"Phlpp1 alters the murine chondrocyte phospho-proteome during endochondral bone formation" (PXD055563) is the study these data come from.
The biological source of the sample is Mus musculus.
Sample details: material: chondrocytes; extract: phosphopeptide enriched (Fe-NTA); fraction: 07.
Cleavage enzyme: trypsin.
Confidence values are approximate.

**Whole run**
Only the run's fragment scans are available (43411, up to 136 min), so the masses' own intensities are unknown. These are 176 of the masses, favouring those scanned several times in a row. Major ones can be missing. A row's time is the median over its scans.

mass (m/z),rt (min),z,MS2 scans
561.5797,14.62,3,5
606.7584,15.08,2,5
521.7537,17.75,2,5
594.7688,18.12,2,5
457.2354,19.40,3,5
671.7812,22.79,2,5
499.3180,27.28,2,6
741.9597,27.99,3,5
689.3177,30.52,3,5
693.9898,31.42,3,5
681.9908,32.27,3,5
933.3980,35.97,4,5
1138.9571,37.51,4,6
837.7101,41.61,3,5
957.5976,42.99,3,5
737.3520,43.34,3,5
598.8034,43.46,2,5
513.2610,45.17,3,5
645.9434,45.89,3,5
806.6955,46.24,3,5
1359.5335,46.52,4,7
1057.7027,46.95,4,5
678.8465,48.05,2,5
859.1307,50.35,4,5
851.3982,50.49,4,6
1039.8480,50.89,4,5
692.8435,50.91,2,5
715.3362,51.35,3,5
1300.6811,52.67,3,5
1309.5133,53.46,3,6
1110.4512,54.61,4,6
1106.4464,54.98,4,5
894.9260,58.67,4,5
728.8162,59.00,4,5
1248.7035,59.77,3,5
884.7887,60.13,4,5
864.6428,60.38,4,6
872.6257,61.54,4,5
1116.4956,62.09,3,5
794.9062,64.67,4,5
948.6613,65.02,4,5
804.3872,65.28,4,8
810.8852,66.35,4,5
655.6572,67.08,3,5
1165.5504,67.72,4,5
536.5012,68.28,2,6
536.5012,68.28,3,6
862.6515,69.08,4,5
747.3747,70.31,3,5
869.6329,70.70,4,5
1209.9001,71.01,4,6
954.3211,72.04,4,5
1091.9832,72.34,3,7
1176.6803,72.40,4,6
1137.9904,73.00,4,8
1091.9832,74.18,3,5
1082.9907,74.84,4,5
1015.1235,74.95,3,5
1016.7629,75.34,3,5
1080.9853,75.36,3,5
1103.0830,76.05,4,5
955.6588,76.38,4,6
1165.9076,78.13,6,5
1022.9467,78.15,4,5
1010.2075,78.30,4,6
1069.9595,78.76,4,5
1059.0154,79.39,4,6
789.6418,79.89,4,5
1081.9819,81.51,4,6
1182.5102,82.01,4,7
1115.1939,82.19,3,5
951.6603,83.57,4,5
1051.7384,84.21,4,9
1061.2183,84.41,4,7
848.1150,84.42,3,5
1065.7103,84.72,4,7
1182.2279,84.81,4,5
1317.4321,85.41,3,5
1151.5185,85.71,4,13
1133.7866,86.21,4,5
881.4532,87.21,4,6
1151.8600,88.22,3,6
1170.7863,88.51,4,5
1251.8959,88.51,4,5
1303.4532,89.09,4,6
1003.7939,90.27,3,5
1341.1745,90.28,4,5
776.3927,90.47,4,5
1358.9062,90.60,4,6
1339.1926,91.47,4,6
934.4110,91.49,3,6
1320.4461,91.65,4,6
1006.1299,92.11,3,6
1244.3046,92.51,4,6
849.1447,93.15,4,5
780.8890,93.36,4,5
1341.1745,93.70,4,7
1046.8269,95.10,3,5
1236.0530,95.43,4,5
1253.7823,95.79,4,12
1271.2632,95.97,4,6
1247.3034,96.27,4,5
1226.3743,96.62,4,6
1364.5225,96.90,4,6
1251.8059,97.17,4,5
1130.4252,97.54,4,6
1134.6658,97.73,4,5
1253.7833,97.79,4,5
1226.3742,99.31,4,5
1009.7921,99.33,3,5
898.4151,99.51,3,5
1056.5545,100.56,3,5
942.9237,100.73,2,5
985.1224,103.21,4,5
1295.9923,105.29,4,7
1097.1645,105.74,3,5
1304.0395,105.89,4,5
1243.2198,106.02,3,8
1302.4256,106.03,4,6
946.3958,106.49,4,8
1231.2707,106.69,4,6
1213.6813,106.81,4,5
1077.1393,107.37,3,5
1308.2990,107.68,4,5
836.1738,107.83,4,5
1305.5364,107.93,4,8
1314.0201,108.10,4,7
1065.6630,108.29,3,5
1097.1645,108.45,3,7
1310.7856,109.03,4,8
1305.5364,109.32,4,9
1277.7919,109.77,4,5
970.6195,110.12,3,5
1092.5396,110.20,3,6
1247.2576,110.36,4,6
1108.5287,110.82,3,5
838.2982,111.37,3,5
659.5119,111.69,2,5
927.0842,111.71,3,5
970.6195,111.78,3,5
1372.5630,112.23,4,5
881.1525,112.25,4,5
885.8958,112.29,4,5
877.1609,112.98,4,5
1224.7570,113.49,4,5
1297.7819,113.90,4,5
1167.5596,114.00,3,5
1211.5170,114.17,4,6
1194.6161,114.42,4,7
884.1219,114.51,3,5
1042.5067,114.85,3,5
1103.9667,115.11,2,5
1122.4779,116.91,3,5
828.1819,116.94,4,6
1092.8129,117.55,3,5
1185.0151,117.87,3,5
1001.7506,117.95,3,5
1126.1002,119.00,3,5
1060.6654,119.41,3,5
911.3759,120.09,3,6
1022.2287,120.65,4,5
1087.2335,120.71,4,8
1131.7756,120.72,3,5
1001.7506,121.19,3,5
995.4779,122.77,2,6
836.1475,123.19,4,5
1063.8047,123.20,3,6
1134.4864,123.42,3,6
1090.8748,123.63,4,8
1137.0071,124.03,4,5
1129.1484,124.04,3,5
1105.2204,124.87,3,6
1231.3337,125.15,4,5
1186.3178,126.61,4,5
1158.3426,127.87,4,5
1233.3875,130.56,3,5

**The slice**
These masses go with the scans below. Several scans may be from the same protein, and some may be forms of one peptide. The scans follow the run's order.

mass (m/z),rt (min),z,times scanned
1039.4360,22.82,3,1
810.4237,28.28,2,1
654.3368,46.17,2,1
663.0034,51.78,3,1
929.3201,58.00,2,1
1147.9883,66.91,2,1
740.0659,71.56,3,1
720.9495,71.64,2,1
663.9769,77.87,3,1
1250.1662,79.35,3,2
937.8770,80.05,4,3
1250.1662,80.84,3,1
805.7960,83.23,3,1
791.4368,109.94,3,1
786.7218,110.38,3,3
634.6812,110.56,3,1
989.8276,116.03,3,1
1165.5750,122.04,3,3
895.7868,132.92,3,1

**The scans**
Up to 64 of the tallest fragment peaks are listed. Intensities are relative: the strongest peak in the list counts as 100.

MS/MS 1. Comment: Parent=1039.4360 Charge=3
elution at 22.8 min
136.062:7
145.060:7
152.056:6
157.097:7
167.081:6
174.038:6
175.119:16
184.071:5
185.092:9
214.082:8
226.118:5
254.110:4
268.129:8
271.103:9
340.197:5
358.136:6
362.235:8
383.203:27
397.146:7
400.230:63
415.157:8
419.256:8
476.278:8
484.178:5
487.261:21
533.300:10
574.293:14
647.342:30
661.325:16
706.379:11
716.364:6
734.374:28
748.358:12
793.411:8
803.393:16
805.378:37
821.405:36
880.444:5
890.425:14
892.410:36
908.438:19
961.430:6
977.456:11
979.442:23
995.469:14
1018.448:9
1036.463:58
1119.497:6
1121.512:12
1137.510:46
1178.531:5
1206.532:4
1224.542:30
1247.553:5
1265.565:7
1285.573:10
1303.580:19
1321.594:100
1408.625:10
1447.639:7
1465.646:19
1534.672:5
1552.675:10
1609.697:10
Rank 1: [TMTpro]-GGGGNSSSSGS[Phospho]GSGSGSGSPSTGSSGSSSSPGAR
ID confidence: uncertain, 50%
Also possible: [TMTpro]-GGGGNSSSSGSGS[Phospho]GSGSGSPSTGSSGSSSSPGAR [outside chance, 25%]; [TMTpro]-GGGGNSSSSGSGSGS[Phospho]GSGSPSTGSSGSSSSPGAR [outside chance, 15%]
Positional isomers that this scan does not fully resolve.
Peaks accounted for (best match): 145.060 is internal-SG | 157.097 is internal-SP-CO | 167.081 is internal-SP-H2O | 175.119 is y1+ | 185.092 is internal-SP | 226.118 is internal-PGA | 362.235 is b1+ | 383.203 is y4-NH3+ | 400.230 is y4+ | 419.256 is b2+ | 476.278 is b3+ | 487.261 is y5+ | 533.300 is b4+ | 574.293 is y6+ | 647.342 is b5+ | 661.325 is y7+ | 706.379 is a6+ | 716.364 is b6-H2O+ | 734.374 is b6+ | 748.358 is y8+ | 793.411 is a7+ | 803.393 is b7-H2O+ | 805.378 is y9+ | 821.405 is b7+ | 880.444 is a8+ | 890.425 is b8-H2O+ | 892.410 is y10+ | 908.438 is b8+ | 961.430 is y11-H2O+ | 977.456 is b9-H2O+ | 979.442 is y11+ | 995.469 is b9+ | 1018.448 is y12-H2O+ | 1036.463 is y12+ | 1119.497 is y13-H2O+ | 1121.512 is b11-H3PO4+ | 1137.510 is y13+ | 1178.531 is b12-H3PO4+ | 1206.532 is y14-H2O+ | 1224.542 is y14+ | 1265.565 is b13-H3PO4+ | 1303.580 is y15-H2O+ | 1321.594 is y15+ | 1408.625 is y16+ | 1447.639 is y17-H2O+ | 1465.646 is y17+ | 1534.672 is y18-H2O+ | 1552.675 is y18+ | 1609.697 is y19+

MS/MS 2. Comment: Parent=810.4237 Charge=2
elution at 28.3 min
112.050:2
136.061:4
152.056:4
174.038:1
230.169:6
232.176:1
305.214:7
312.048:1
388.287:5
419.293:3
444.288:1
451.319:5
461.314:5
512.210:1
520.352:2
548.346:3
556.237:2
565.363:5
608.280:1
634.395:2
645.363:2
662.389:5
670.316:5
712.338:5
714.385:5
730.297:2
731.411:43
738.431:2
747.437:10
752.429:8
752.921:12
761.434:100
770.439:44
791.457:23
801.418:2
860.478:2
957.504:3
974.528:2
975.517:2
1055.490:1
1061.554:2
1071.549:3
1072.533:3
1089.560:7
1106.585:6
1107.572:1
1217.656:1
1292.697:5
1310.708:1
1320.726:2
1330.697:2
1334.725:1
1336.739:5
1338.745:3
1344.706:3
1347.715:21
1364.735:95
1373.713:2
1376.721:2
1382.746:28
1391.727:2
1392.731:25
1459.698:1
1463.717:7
Rank 1: [TMTpro]-RSNS[Phospho]PENK[TMTpro]
ID confidence: secure, 99%
Peaks accounted for: 305.214 is intact tag | 451.319 is y1+ | 461.314 is b1+ | 520.352 is a2+ | 548.346 is b2+ | 565.363 is y2+ | 634.395 is a3+ | 645.363 is b3-NH3+ | 662.389 is b3+ | 731.411 is b4-H3PO4+ | 761.434 is parent-H3PO4++ | 791.457 is y4+ | 801.418 is parent-H2O++ | 860.478 is y5-H3PO4+ | 957.504 is b6-H3PO4+ | 974.528 is y6-H3PO4+ | 1055.490 is b6+ | 1061.554 is y7-H3PO4+ | 1071.549 is b7-H3PO4+

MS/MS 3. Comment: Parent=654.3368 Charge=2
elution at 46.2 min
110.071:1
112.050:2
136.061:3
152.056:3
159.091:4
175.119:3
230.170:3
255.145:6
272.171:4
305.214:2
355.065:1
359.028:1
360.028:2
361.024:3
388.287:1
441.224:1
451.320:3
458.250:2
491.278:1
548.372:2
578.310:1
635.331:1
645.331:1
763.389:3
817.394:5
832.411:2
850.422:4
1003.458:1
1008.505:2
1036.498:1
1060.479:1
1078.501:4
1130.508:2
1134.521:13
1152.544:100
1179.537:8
Rank 1: [TMTpro]-GESGQSWPR
ID confidence: secure, 99%
Peaks accounted for: 159.091 is Imm-W | 175.119 is y1+ | 255.145 is y2-NH3+ | 272.171 is y2+ | 305.214 is intact tag | 441.224 is y3-NH3+ | 458.250 is y3+ | 491.278 is b2+ | 578.310 is b3+ | 635.331 is b4+ | 645.331 is parent-H2O++ | 763.389 is b5+ | 817.394 is y7+ | 832.411 is b6-H2O+ | 850.422 is b6+ | 1008.505 is a7+ | 1036.498 is b7+

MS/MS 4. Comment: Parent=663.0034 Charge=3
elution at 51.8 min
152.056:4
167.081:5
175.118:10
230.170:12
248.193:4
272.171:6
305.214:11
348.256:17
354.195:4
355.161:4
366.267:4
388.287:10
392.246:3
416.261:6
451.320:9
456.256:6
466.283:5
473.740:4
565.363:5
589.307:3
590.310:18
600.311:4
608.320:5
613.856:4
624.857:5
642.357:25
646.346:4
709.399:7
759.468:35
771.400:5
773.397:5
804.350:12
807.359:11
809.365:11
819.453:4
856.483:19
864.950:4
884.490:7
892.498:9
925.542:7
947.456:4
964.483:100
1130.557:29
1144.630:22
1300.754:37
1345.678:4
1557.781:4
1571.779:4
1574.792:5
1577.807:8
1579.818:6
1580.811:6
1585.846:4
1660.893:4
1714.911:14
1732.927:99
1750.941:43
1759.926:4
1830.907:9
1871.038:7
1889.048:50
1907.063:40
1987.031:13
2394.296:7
Rank 1: [TMTpro]-MRDAADPS[Phospho]PPNK[TMTpro]
ID confidence: probable, 90%
Peaks accounted for: 305.214 is intact tag | 354.195 is b3++ | 355.161 is internal-AADP | 451.320 is y1+ | 473.740 is b6-H2O++ | 565.363 is y2+ | 759.468 is y4+ | 925.542 is y6-H3PO4+ | 947.456 is b6-NH3+ | 964.483 is b6+ | 1130.557 is b8-H3PO4+

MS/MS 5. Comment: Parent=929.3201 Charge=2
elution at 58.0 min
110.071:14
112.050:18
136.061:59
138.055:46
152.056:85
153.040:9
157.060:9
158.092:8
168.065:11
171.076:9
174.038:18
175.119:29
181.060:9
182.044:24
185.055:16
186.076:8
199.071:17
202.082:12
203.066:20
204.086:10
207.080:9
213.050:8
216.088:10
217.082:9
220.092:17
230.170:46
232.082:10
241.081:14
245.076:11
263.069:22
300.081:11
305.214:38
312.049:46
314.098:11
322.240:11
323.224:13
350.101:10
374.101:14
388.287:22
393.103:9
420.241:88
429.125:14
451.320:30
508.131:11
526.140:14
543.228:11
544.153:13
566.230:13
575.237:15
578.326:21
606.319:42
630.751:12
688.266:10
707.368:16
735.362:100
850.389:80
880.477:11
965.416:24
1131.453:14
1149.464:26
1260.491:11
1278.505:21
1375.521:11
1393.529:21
Rank 1: [TMTpro]-DWEDDS[Phospho]DEDM[Oxidation]SN
ID confidence: secure, 99%
Peaks accounted for: 202.082 is y2-H2O+ | 203.066 is y2-NH3+ | 220.092 is y2+ | 305.214 is intact tag | 350.101 is y3-NH3+ | 420.241 is b1+ | 578.326 is a2+ | 606.319 is b2+ | 707.368 is a3+ | 735.362 is b3+ | 850.389 is b4+ | 965.416 is b5+ | 1149.464 is b7-H3PO4+ | 1278.505 is b8-H3PO4+ | 1393.529 is b9-H3PO4+

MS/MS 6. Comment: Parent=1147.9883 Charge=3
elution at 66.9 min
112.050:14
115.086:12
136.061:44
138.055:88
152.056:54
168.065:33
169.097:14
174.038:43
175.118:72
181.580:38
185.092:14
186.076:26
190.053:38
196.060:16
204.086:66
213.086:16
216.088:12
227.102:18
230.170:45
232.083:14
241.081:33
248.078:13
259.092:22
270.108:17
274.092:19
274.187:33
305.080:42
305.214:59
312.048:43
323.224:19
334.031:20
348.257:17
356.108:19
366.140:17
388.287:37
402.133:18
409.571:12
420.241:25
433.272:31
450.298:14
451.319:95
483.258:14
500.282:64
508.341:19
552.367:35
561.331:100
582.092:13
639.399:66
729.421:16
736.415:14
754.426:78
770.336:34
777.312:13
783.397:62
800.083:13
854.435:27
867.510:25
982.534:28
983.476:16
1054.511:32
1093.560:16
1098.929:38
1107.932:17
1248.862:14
Rank 1: unknown

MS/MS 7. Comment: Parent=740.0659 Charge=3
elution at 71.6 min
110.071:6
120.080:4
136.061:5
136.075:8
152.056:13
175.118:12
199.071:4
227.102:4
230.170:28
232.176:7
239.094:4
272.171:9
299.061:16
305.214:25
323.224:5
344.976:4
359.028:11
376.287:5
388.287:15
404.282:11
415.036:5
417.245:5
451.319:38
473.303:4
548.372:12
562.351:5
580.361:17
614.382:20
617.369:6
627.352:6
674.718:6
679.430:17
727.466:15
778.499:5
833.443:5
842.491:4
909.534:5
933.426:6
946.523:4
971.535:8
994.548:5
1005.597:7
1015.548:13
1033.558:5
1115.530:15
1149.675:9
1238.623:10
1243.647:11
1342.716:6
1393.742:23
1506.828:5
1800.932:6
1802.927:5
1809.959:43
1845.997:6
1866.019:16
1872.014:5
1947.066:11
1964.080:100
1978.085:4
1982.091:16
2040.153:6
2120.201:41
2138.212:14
Rank 1: [TMTpro]-VS[Phospho]K[TMTpro]EDEDIYK[TMTpro]
ID confidence: secure, 99%
Peaks accounted for: 136.075 is Imm-Y | 305.214 is intact tag | 376.287 is a1+ | 404.282 is b1+ | 451.319 is y1+ | 473.303 is b2-H3PO4+ | 614.382 is y2+ | 727.466 is y3+ | 842.491 is y4+ | 971.535 is y5+ | 1149.675 is b5-H3PO4+ | 1393.742 is b7-H3PO4+ | 1506.828 is b8-H3PO4+

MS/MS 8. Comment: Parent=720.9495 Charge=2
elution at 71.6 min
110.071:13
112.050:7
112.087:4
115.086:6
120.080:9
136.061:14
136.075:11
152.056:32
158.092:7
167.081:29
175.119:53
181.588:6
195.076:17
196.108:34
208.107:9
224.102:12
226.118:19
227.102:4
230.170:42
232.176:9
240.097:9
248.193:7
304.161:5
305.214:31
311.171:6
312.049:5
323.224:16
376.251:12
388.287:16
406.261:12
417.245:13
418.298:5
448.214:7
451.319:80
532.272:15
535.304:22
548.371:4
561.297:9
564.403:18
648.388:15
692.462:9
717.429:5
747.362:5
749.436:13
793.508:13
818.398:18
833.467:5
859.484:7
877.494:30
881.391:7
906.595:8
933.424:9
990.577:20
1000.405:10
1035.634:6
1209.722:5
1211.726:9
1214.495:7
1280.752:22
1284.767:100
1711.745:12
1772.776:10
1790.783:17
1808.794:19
Rank 1: [TMTpro]-TELTQIK[TMTpro]
ID confidence: secure, 99%
Peaks accounted for: 305.214 is intact tag | 406.261 is b1+ | 451.319 is y1+ | 535.304 is b2+ | 564.403 is y2+ | 648.388 is b3+ | 692.462 is y3+ | 749.436 is b4+ | 793.508 is y4+ | 859.484 is b5-H2O+ | 877.494 is b5+ | 906.595 is y5+ | 990.577 is b6+ | 1035.634 is y6+

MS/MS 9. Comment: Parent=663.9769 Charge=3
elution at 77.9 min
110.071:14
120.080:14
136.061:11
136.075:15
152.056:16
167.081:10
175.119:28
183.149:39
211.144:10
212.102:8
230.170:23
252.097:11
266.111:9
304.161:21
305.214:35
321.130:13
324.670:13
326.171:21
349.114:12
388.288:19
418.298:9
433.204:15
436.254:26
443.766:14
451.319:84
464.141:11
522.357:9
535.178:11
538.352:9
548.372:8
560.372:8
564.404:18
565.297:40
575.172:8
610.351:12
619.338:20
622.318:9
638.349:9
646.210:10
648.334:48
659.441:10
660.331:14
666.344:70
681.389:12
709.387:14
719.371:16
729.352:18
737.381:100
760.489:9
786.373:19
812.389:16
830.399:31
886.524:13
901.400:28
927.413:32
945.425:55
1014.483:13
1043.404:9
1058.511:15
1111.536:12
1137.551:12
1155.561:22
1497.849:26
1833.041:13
Rank 1: [TMTpro]-METAPIDTS[Phospho]NIEER
ID confidence: probable, 95%
Peaks accounted for: 175.119 is y1+ | 183.149 is internal-PI-CO | 211.144 is internal-PI | 304.161 is y2+ | 305.214 is intact tag | 326.171 is internal-PID | 433.204 is y3+ | 436.254 is b1+ | 565.297 is b2+ | 638.349 is a3+ | 648.334 is b3-H2O+ | 660.331 is y5+ | 666.344 is b3+ | 709.387 is a4+ | 719.371 is b4-H2O+ | 729.352 is y6-H3PO4+ | 737.381 is b4+ | 830.399 is y7-H3PO4+ | 945.425 is y8-H3PO4+ | 1043.404 is y8+ | 1058.511 is y9-H3PO4+ | 1155.561 is y10-H3PO4+

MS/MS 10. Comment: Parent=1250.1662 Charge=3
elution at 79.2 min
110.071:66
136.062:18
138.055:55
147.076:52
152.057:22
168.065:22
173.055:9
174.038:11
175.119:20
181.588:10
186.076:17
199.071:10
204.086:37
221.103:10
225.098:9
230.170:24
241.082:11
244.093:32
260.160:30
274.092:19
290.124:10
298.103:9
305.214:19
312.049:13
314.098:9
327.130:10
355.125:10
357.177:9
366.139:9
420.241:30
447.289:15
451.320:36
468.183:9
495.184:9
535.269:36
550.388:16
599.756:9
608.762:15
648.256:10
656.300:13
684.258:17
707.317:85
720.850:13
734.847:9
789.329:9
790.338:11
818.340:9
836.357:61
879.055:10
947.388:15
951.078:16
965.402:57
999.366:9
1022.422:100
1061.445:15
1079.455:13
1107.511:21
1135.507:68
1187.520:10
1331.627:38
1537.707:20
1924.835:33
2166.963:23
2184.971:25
Rank 1: [TMTpro]-DDGDEEGLLT[Phospho]HSEEELEHSQDT[Phospho]DAEDGALQ
ID confidence: outside chance, 35%
Also possible: [TMTpro]-DDGDEEGLLT[Phospho]HSEEELEHS[Phospho]QDTDAEDGALQ [outside chance, 35%]; [TMTpro]-DDGDEEGLLT[Phospho]HS[Phospho]EEELEHSQDTDAEDGALQ [outside chance, 10%]
Positional isomers that this scan does not fully resolve.
Peaks accounted for (best match): 110.071 is Imm-H | 147.076 is y1+ | 173.055 is internal-DG | 225.098 is internal-HS | 244.093 is internal-QD | 260.160 is y2+ | 305.214 is intact tag | 357.177 is internal-DGAL | 420.241 is b1+ | 468.183 is internal-HSQD | 535.269 is b2+ | 707.317 is b4+ | 734.847 is b11-H3PO4++ | 836.357 is b5+ | 947.388 is b6-H2O+ | 965.402 is b6+ | 999.366 is y9+ | 1022.422 is b7+ | 1107.511 is a8+ | 1135.507 is b8+ | 1331.627 is b10-H3PO4+ | 2184.971 is b17-H3PO4+

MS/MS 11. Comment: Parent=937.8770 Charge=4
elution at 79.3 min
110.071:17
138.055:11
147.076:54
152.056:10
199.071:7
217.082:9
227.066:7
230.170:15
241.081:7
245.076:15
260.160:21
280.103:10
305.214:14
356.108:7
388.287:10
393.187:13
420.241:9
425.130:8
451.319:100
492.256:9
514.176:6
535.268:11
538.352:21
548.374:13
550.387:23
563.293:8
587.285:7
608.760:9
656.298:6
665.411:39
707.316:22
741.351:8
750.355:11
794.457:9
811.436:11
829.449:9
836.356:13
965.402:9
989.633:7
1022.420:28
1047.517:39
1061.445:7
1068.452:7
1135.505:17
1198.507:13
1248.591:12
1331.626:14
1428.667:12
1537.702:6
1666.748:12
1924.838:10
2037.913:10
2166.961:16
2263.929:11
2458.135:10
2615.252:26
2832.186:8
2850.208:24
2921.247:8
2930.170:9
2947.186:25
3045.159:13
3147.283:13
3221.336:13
Rank 1: [TMTpro]-DDGDEEGLLT[Phospho]HS[Phospho]EEELEHSQDTDAEDGALQ
ID confidence: favoured, 65%
Also possible: [TMTpro]-DDGDEEGLLTHS[Phospho]EEELEHS[Phospho]QDTDAEDGALQ [outside chance, 10%]; [TMTpro]-DDGDEEGLLT[Phospho]HSEEELEHS[Phospho]QDTDAEDGALQ [outside chance, 5%]
Positional isomers that this scan does not fully resolve.
Peaks accounted for (best match): 110.071 is Imm-H | 147.076 is y1+ | 260.160 is y2+ | 305.214 is intact tag | 420.241 is b1+ | 535.268 is b2+ | 707.316 is b4+ | 836.356 is b5+ | 965.402 is b6+ | 1022.420 is b7+ | 1068.452 is b16-H3PO4++ | 1135.505 is b8+ | 1248.591 is b9+ | 1331.626 is b10-H3PO4+

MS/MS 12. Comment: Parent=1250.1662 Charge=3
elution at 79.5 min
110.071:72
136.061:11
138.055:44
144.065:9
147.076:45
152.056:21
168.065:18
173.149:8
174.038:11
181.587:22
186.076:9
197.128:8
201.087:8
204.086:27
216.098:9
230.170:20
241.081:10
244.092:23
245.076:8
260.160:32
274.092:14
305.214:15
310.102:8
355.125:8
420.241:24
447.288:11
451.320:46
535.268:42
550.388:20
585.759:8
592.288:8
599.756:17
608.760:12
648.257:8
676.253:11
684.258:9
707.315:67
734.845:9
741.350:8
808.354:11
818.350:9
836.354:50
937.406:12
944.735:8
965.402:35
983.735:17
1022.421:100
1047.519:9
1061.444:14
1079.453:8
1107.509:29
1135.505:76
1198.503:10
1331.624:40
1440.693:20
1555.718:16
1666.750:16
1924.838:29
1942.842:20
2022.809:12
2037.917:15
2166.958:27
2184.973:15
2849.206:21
Rank 1: [TMTpro]-DDGDEEGLLT[Phospho]HSEEELEHS[Phospho]QDTDAEDGALQ
ID confidence: favoured, 65%
Also possible: [TMTpro]-DDGDEEGLLT[Phospho]HSEEELEHSQDT[Phospho]DAEDGALQ [outside chance, 25%]
Positional isomers that this scan does not fully resolve.
Peaks accounted for (best match): 110.071 is Imm-H | 147.076 is y1+ | 201.087 is internal-AE | 216.098 is internal-QD-CO | 244.092 is internal-QD | 245.076 is internal-DE | 260.160 is y2+ | 305.214 is intact tag | 420.241 is b1+ | 535.268 is b2+ | 592.288 is b3+ | 707.315 is b4+ | 734.845 is b11-H3PO4++ | 818.350 is y8+ | 836.354 is b5+ | 937.406 is a6+ | 965.402 is b6+ | 1022.421 is b7+ | 1107.509 is a8+ | 1135.505 is b8+ | 1331.624 is b10-H3PO4+ | 1555.718 is b12-H3PO4+ | 1942.842 is b15-H3PO4+ | 2022.809 is b15-H2O+ | 2184.973 is b17-H3PO4+

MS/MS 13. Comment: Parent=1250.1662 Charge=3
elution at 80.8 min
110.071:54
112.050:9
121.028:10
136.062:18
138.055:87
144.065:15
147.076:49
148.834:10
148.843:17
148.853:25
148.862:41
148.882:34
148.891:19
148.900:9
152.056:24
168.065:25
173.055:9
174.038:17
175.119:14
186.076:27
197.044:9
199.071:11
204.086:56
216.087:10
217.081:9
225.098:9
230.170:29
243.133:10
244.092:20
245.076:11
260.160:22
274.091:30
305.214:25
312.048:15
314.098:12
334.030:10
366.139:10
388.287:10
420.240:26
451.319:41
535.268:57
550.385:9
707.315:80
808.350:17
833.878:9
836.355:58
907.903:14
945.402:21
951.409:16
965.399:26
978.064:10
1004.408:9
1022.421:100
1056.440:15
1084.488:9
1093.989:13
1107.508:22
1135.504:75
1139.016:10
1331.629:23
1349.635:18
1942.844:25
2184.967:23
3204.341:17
Rank 1: [TMTpro]-DDGDEEGLLTHS[Phospho]EEELEHS[Phospho]QDTDAEDGALQ
ID confidence: uncertain, 60%
Also possible: [TMTpro]-DDGDEEGLLTHS[Phospho]EEELEHSQDT[Phospho]DAEDGALQ [outside chance, 25%]
Positional isomers that this scan does not fully resolve.
Peaks accounted for (best match): 110.071 is Imm-H | 147.076 is y1+ | 173.055 is internal-DG | 199.071 is internal-DT-H2O | 217.081 is internal-DT | 243.133 is y2-NH3+ | 244.092 is internal-QD | 245.076 is internal-DE | 260.160 is y2+ | 305.214 is intact tag | 420.240 is b1+ | 535.268 is b2+ | 707.315 is b4+ | 836.355 is b5+ | 965.399 is b6+ | 1004.408 is b7-H2O+ | 1022.421 is b7+ | 1107.508 is a8+ | 1135.504 is b8+ | 1331.629 is b10-H2O+ | 1349.635 is b10+ | 1942.844 is b15-H3PO4+ | 2184.967 is b17-H3PO4+

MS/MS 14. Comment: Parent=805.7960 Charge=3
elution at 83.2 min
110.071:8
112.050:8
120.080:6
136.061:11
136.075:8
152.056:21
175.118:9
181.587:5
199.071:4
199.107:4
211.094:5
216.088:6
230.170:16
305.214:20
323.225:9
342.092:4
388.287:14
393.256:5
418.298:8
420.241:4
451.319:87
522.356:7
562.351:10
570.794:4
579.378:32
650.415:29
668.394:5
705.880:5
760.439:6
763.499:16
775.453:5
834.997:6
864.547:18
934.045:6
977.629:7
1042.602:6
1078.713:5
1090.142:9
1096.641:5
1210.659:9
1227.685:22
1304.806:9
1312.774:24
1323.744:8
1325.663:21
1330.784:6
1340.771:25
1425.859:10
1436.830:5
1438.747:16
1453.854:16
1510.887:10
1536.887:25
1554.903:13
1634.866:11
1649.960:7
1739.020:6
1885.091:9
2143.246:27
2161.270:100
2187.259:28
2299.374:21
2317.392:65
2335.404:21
Rank 1: [TMTpro]-RRVS[Phospho]QEANLLTLAQK[TMTpro]
ID confidence: secure, 99%
Peaks accounted for: 305.214 is intact tag | 393.256 is b4-H3PO4++ | 451.319 is y1+ | 562.351 is y2-NH3+ | 570.794 is b6++ | 579.378 is y2+ | 650.415 is y3+ | 763.499 is y4+ | 864.547 is y5+ | 934.045 is b14-H3PO4++ | 977.629 is y6+ | 1042.602 is b6-H3PO4+ | 1227.685 is b8-H3PO4+ | 1325.663 is b8+ | 1340.771 is b9-H3PO4+ | 1438.747 is b9+ | 1453.854 is b10-H3PO4+ | 1554.903 is b11-H3PO4+ | 1634.866 is b11-H2O+ | 1739.020 is b13-H3PO4+

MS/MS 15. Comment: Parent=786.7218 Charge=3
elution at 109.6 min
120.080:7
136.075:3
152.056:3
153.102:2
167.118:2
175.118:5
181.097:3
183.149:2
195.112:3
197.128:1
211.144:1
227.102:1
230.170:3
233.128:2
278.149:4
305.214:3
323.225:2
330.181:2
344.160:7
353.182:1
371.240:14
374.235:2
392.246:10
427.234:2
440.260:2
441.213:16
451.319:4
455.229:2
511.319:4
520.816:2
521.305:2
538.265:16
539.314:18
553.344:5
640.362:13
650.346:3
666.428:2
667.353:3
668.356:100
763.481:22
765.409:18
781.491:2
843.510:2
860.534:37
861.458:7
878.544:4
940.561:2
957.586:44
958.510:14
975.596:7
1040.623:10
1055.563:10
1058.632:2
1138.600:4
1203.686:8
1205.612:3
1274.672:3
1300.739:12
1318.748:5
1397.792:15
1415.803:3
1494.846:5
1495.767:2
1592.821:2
Rank 1: [TMTpro]-SFEPPPYT[Phospho]PPPILS[Phospho]PVR
ID confidence: probable, 95%
Peaks accounted for: 120.080 is Imm-F | 136.075 is Imm-Y | 167.118 is internal-PP-CO | 175.118 is y1+ | 183.149 is internal-PI-CO | 195.112 is internal-PP | 197.128 is internal-PV | 211.144 is internal-PI | 227.102 is internal-EP | 305.214 is intact tag | 371.240 is y3+ | 392.246 is b1+ | 440.260 is y4-H3PO4+ | 455.229 is internal-PPPY | 511.319 is a2+ | 521.305 is b2-H2O+ | 539.314 is b2+ | 553.344 is y5-H3PO4+ | 640.362 is a3+ | 650.346 is b3-H2O+ | 666.428 is y6-H3PO4+ | 668.356 is b3+ | 763.481 is y7-H3PO4+ | 765.409 is b4+ | 860.534 is y8-H3PO4+ | 861.458 is y7+ | 957.586 is y9-H3PO4+ | 958.510 is y8+ | 1055.563 is y9+ | 1138.600 is y10-H3PO4+ | 1205.612 is b8-H3PO4+ | 1495.767 is y13-H3PO4+ | 1592.821 is y14-H3PO4+

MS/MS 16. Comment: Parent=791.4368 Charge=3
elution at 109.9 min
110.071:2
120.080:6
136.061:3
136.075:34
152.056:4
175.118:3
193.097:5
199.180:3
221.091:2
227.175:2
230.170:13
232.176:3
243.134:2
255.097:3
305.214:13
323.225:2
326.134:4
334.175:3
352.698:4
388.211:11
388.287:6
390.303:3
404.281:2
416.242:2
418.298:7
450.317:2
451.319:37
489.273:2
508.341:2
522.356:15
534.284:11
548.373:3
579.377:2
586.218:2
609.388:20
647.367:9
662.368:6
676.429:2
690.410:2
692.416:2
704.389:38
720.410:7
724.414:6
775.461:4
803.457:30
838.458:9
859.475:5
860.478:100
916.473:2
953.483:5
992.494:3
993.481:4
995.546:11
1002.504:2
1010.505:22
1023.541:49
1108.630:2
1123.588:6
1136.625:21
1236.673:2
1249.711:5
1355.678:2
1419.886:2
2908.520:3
Rank 1: [TMTpro]-NDLGVGYLLLGDNDSAK[TMTpro]
ID confidence: secure, 99%
Peaks accounted for: 136.075 is Imm-Y | 193.097 is internal-GY-CO | 199.180 is internal-LL-CO | 221.091 is internal-GY | 227.175 is internal-LL | 305.214 is intact tag | 334.175 is internal-GYL | 451.319 is y1+ | 522.356 is y2+ | 534.284 is b2+ | 609.388 is y3+ | 647.367 is b3+ | 704.389 is b4+ | 724.414 is y4+ | 775.461 is a5+ | 803.457 is b5+ | 838.458 is y5+ | 860.478 is b6+ | 953.483 is y6+ | 992.494 is y7-H2O+ | 993.481 is y7-NH3+ | 995.546 is a7+ | 1010.505 is y7+ | 1023.541 is b7+ | 1108.630 is a8+ | 1123.588 is y8+ | 1136.625 is b8+ | 1236.673 is y9+ | 1249.711 is b9+

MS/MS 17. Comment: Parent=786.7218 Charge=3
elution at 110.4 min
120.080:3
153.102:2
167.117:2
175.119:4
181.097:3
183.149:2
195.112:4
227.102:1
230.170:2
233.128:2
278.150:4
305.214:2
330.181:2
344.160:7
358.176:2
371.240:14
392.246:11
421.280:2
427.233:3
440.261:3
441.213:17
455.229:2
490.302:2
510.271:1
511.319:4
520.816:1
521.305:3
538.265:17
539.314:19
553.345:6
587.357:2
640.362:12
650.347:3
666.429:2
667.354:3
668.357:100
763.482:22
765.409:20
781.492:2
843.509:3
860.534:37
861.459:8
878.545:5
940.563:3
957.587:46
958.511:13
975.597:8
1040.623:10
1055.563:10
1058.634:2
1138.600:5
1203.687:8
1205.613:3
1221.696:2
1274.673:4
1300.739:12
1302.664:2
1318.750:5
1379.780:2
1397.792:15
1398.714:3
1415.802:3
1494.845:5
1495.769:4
The same precursor as scan 15. Shared peaks include scan 15's b2+, b3+, b4+, y1+, y3+, y7+, y8+ and y9+.
Rank 1: [TMTpro]-SFEPPPYT[Phospho]PPPILS[Phospho]PVR
ID confidence: secure, 98%
Peaks accounted for: 120.080 is Imm-F | 167.117 is internal-PP-CO | 175.119 is y1+ | 195.112 is internal-PP | 227.102 is internal-EP | 305.214 is intact tag | 358.176 is internal-PPY | 371.240 is y3+ | 392.246 is b1+ | 421.280 is internal-PPIL | 440.261 is y4-H3PO4+ | 455.229 is internal-PPPY | 511.319 is a2+ | 521.305 is b2-H2O+ | 539.314 is b2+ | 553.345 is y5-H3PO4+ | 640.362 is a3+ | 650.347 is b3-H2O+ | 666.429 is y6-H3PO4+ | 668.357 is b3+ | 763.482 is y7-H3PO4+ | 765.409 is b4+ | 860.534 is y8-H3PO4+ | 861.459 is y7+ | 957.587 is y9-H3PO4+ | 958.511 is y8+ | 1055.563 is y9+ | 1138.600 is y10-H3PO4+ | 1205.613 is b8-H3PO4+ | 1302.664 is b9-H3PO4+ | 1398.714 is y12-H3PO4+ | 1495.769 is y13-H3PO4+

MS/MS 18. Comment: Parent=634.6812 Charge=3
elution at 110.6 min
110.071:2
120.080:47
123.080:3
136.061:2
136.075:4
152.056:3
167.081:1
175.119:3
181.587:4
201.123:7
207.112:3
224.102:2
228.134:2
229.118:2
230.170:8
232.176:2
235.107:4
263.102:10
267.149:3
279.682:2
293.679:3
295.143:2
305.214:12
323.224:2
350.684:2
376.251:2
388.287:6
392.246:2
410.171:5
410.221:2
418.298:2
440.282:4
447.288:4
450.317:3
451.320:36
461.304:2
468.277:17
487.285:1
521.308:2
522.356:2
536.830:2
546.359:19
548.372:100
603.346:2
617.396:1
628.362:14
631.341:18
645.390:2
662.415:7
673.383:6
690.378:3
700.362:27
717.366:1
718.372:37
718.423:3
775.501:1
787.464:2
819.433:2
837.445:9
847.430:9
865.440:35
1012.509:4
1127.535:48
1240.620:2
Rank 1: [TMTpro]-YYSFFDLNPK[TMTpro]
ID confidence: secure, 99%
Peaks accounted for: 120.080 is Imm-F | 136.075 is Imm-Y | 201.123 is internal-DL-CO | 207.112 is internal-SF-CO | 228.134 is internal-LN | 229.118 is internal-DL | 235.107 is internal-SF | 263.102 is internal-FD | 267.149 is internal-FF-CO | 295.143 is internal-FF | 305.214 is intact tag | 410.171 is internal-FFD | 440.282 is a1+ | 451.320 is y1+ | 468.277 is b1+ | 548.372 is y2+ | 603.346 is a2+ | 631.341 is b2+ | 645.390 is y3-NH3+ | 662.415 is y3+ | 690.378 is a3+ | 700.362 is b3-H2O+ | 718.372 is b3+ | 775.501 is y4+ | 837.445 is a4+ | 847.430 is b4-H2O+ | 865.440 is b4+ | 1012.509 is b5+ | 1127.535 is b6+ | 1240.620 is b7+

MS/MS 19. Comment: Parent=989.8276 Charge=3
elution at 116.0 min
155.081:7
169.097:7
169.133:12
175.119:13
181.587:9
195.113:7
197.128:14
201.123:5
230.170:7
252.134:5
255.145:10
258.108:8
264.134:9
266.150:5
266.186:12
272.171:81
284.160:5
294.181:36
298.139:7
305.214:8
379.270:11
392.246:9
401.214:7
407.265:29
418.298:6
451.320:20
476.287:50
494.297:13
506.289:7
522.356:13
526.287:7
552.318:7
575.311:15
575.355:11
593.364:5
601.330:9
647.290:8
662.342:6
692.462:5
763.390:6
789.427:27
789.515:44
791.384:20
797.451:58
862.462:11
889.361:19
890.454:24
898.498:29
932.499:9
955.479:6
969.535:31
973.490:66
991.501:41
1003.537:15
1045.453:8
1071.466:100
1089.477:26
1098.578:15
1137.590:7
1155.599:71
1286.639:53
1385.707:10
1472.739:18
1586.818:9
Rank 1: [TMTpro]-SNS[Phospho]SEVTPPVLSVMGEATPVSIEPR
ID confidence: favoured, 75%
Also possible: [TMTpro]-SNSS[Phospho]EVTPPVLSVMGEATPVSIEPR [outside chance, 25%]
Positional isomers that this scan does not fully resolve.
Peaks accounted for (best match): 169.133 is internal-PV-CO | 175.119 is y1+ | 195.113 is internal-PP | 197.128 is internal-PV | 201.123 is internal-VT | 255.145 is y2-NH3+ | 258.108 is internal-GEA | 266.150 is internal-PVS-H2O | 272.171 is y2+ | 284.160 is internal-PVS | 294.181 is internal-PPV | 305.214 is intact tag | 392.246 is b1+ | 401.214 is y3+ | 407.265 is internal-PPVL | 494.297 is internal-PPVLS | 506.289 is b2+ | 526.287 is internal-PVSIE | 575.311 is b3-H3PO4+ | 593.364 is internal-PPVLSV | 601.330 is y5+ | 662.342 is b4-H3PO4+ | 791.384 is b5-H3PO4+ | 797.451 is y7+ | 889.361 is b5+ | 890.454 is b6-H3PO4+ | 898.498 is y8+ | 969.535 is y9+ | 991.501 is b7-H3PO4+ | 1071.466 is b7-H2O+ | 1089.477 is b7+ | 1098.578 is y10+ | 1137.590 is y11-H2O+ | 1155.599 is y11+ | 1286.639 is y12+ | 1385.707 is y13+ | 1472.739 is y14+

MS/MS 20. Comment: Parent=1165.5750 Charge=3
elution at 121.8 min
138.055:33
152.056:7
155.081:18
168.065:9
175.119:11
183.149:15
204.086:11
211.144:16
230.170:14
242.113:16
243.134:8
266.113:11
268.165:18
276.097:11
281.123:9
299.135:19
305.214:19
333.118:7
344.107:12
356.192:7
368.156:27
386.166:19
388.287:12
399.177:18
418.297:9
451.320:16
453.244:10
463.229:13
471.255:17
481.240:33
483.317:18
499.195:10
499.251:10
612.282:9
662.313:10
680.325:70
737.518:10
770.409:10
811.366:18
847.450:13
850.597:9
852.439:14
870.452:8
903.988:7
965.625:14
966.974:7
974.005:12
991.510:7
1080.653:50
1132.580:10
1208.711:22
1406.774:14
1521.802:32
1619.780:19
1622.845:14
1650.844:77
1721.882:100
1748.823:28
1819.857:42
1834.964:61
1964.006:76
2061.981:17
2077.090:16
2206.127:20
Rank 1: [TMTpro]-K[TMTpro]LDDQS[Phospho]EDEALELEGPLIMPGSGSIY
ID confidence: secure, 99%
Peaks accounted for: 155.081 is internal-GP | 183.149 is internal-PL-CO | 211.144 is internal-PL | 242.113 is internal-PGS | 243.134 is internal-LE | 268.165 is internal-GPL | 299.135 is internal-PGSG | 305.214 is intact tag | 386.166 is internal-PGSGS | 483.317 is b3++ | 499.251 is internal-PGSGSI | 662.313 is y7-H2O+ | 680.325 is y7+ | 737.518 is b1+ | 811.366 is y8+ | 850.597 is b2+ | 965.625 is b3+ | 966.974 is b11++ | 1080.653 is b4+ | 1208.711 is b5+ | 1406.774 is b7-H3PO4+ | 1521.802 is b8-H3PO4+ | 1619.780 is b8+ | 1650.844 is b9-H3PO4+ | 1721.882 is b10-H3PO4+ | 1748.823 is b9+ | 1819.857 is b10+ | 1834.964 is b11-H3PO4+ | 1964.006 is b12-H3PO4+ | 2061.981 is b12+ | 2077.090 is b13-H3PO4+ | 2206.127 is b14-H3PO4+

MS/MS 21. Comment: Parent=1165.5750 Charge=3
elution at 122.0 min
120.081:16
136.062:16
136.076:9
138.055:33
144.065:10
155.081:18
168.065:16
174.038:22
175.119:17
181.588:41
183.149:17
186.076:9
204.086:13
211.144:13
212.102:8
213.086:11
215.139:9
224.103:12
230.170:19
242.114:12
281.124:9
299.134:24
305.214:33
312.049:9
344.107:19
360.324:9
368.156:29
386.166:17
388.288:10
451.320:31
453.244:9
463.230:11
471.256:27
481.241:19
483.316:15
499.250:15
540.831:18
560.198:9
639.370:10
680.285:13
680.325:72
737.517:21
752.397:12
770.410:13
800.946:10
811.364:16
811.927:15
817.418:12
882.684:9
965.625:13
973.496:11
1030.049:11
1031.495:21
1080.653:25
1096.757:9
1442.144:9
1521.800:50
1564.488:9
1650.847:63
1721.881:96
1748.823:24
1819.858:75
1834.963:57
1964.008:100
Same precursor as scan 20 and at about the same time. Shared peaks include scan 20's b1+, b3+, b3++, b4+, b9+, b10+, y7+ and y8+.
Rank 1: [TMTpro]-K[TMTpro]LDDQS[Phospho]EDEALELEGPLIMPGSGSIY
ID confidence: probable, 90%
Peaks accounted for: 136.076 is Imm-Y | 155.081 is internal-GP | 183.149 is internal-PL-CO | 211.144 is internal-PL | 224.103 is internal-PGS-H2O | 242.114 is internal-PGS | 299.134 is internal-PGSG | 305.214 is intact tag | 386.166 is internal-PGSGS | 483.316 is b3++ | 499.250 is internal-PGSGSI | 540.831 is b4++ | 639.370 is b6-H3PO4++ | 680.325 is y7+ | 737.517 is b1+ | 811.364 is y8+ | 965.625 is b3+ | 1031.495 is b12++ | 1080.653 is b4+ | 1521.800 is b8-H3PO4+ | 1650.847 is b9-H3PO4+ | 1721.881 is b10-H3PO4+ | 1748.823 is b9+ | 1819.858 is b10+ | 1834.963 is b11-H3PO4+ | 1964.008 is b12-H3PO4+

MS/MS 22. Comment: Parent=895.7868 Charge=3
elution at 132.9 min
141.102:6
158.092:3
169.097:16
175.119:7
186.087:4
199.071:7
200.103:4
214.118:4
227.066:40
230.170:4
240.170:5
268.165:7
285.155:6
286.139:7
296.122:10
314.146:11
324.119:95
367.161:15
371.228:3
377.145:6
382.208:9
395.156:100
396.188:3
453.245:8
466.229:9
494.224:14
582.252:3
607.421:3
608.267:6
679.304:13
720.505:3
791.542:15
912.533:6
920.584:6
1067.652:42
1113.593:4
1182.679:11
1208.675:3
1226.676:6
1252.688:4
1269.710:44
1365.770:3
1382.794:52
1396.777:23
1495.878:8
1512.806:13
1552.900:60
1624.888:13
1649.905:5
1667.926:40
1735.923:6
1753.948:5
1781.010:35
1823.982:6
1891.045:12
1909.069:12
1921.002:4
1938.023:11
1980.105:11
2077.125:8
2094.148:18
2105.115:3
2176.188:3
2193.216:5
Rank 1: [Acetyl]-S[Phospho]DPAVNAQLDGIISDFEALK[TMTpro]R
ID confidence: secure, 99%
Peaks accounted for: 141.102 is internal-PA-CO | 158.092 is y1-NH3+ | 169.097 is internal-PA | 175.119 is y1+ | 186.087 is internal-NA | 200.103 is internal-AQ | 214.118 is internal-VN | 227.066 is b2-H3PO4+ | 268.165 is internal-PAV | 285.155 is internal-AVN | 286.139 is internal-LDG | 314.146 is internal-NAQ | 324.119 is b3-H3PO4+ | 371.228 is internal-GIIS | 382.208 is internal-PAVN | 395.156 is b4-H3PO4+ | 453.245 is internal-PAVNA | 494.224 is b5-H3PO4+ | 607.421 is y2+ | 608.267 is b6-H3PO4+ | 679.304 is b7-H3PO4+ | 720.505 is y3+ | 791.542 is y4+ | 920.584 is y5+ | 1067.652 is y6+ | 1182.679 is y7+ | 1252.688 is y8-NH3+ | 1269.710 is y8+ | 1365.770 is y9-NH3+ | 1382.794 is y9+ | 1495.878 is y10+ | 1552.900 is y11+ | 1649.905 is y12-H2O+ | 1667.926 is y12+ | 1781.010 is y13+ | 1891.045 is y14-H2O+ | 1909.069 is y14+ | 1980.105 is y15+ | 2077.125 is y16-NH3+ | 2094.148 is y16+ | 2176.188 is y17-NH3+ | 2193.216 is y17+

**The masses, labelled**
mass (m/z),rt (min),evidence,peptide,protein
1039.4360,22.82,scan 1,[TMTpro]-GGGGNSSSSGS[Phospho]GSGSGSGSPSTGSSGSSSSPGAR (site uncertain),Asph
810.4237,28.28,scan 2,[TMTpro]-RSNS[Phospho]PENK[TMTpro],Wac
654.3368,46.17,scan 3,[TMTpro]-GESGQSWPR,Ptges3
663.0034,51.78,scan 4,[TMTpro]-MRDAADPS[Phospho]PPNK[TMTpro],Wac
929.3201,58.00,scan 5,[TMTpro]-DWEDDS[Phospho]DEDM[Oxidation]SN,Ptges3
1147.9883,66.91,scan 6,unassigned,-
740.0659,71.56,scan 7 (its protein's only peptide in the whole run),[TMTpro]-VS[Phospho]K[TMTpro]EDEDIYK[TMTpro],Plk2 (rests on one peptide)
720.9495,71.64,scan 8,[TMTpro]-TELTQIK[TMTpro],Raly
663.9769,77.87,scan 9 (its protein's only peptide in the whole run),[TMTpro]-METAPIDTS[Phospho]NIEER,Exosc9 (rests on one peptide)
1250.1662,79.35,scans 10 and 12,[TMTpro]-DDGDEEGLLT[Phospho]HSEEELEHS[Phospho]QDTDAEDGALQ (site uncertain),Raly
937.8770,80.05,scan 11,[TMTpro]-DDGDEEGLLT[Phospho]HS[Phospho]EEELEHSQDTDAEDGALQ (uncertain),"Raly, if the peptide is right"
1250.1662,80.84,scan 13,[TMTpro]-DDGDEEGLLTHS[Phospho]EEELEHS[Phospho]QDTDAEDGALQ (site uncertain),Raly
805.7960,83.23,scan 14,[TMTpro]-RRVS[Phospho]QEANLLTLAQK[TMTpro],Mideas
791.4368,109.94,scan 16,[TMTpro]-NDLGVGYLLLGDNDSAK[TMTpro],Asph
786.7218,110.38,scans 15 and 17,[TMTpro]-SFEPPPYT[Phospho]PPPILS[Phospho]PVR,Mideas
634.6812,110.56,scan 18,[TMTpro]-YYSFFDLNPK[TMTpro],Fermt2
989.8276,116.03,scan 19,[TMTpro]-SNS[Phospho]SEVTPPVLSVMGEATPVSIEPR (site uncertain),Mideas
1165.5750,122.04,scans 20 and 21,[TMTpro]-K[TMTpro]LDDQS[Phospho]EDEALELEGPLIMPGSGSIY,Fermt2
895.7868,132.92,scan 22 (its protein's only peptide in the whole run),[Acetyl]-S[Phospho]DPAVNAQLDGIISDFEALK[TMTpro]R,Septin9 (rests on one peptide)

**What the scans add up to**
- Scans 1 and 16: 2 peptides of Aspartyl/asparaginyl beta-hydroxylase (Asph, Q8BSY0). These scans cover residues 9-42 and 441-457 of its 741 residues.
- Scans 2 and 4: 2 peptides of WW domain-containing adapter protein with coiled-coil (Wac, Q924H7). These scans cover residues 46-57 and 61-68 of its 646 residues.
- Scans 3 and 5: 2 peptides of Prostaglandin E synthase 3 (Ptges3, Q9R0Q7). These scans cover residues 80-88 and 108-119 of its 160 residues.
- Scans 8, 10, 12 and 13: 2 peptides of RNA-binding protein Raly (Raly, Q64012). These scans cover residues 192-198 and 283-312 of its 312 residues. Scan 11 may belong here too.
- Scans 14, 15, 17 and 19: 3 peptides of Mitotic deacetylase associated SANT domain protein (Mideas, E9Q2I4). These scans cover residues 453-467, 640-656 and 690-714 of its 1089 residues.
- Scans 18, 20 and 21: 2 peptides of Fermitin family homolog 2 (Fermt2, Q8CIB5). These scans cover residues 154-179 and 276-285 of its 680 residues.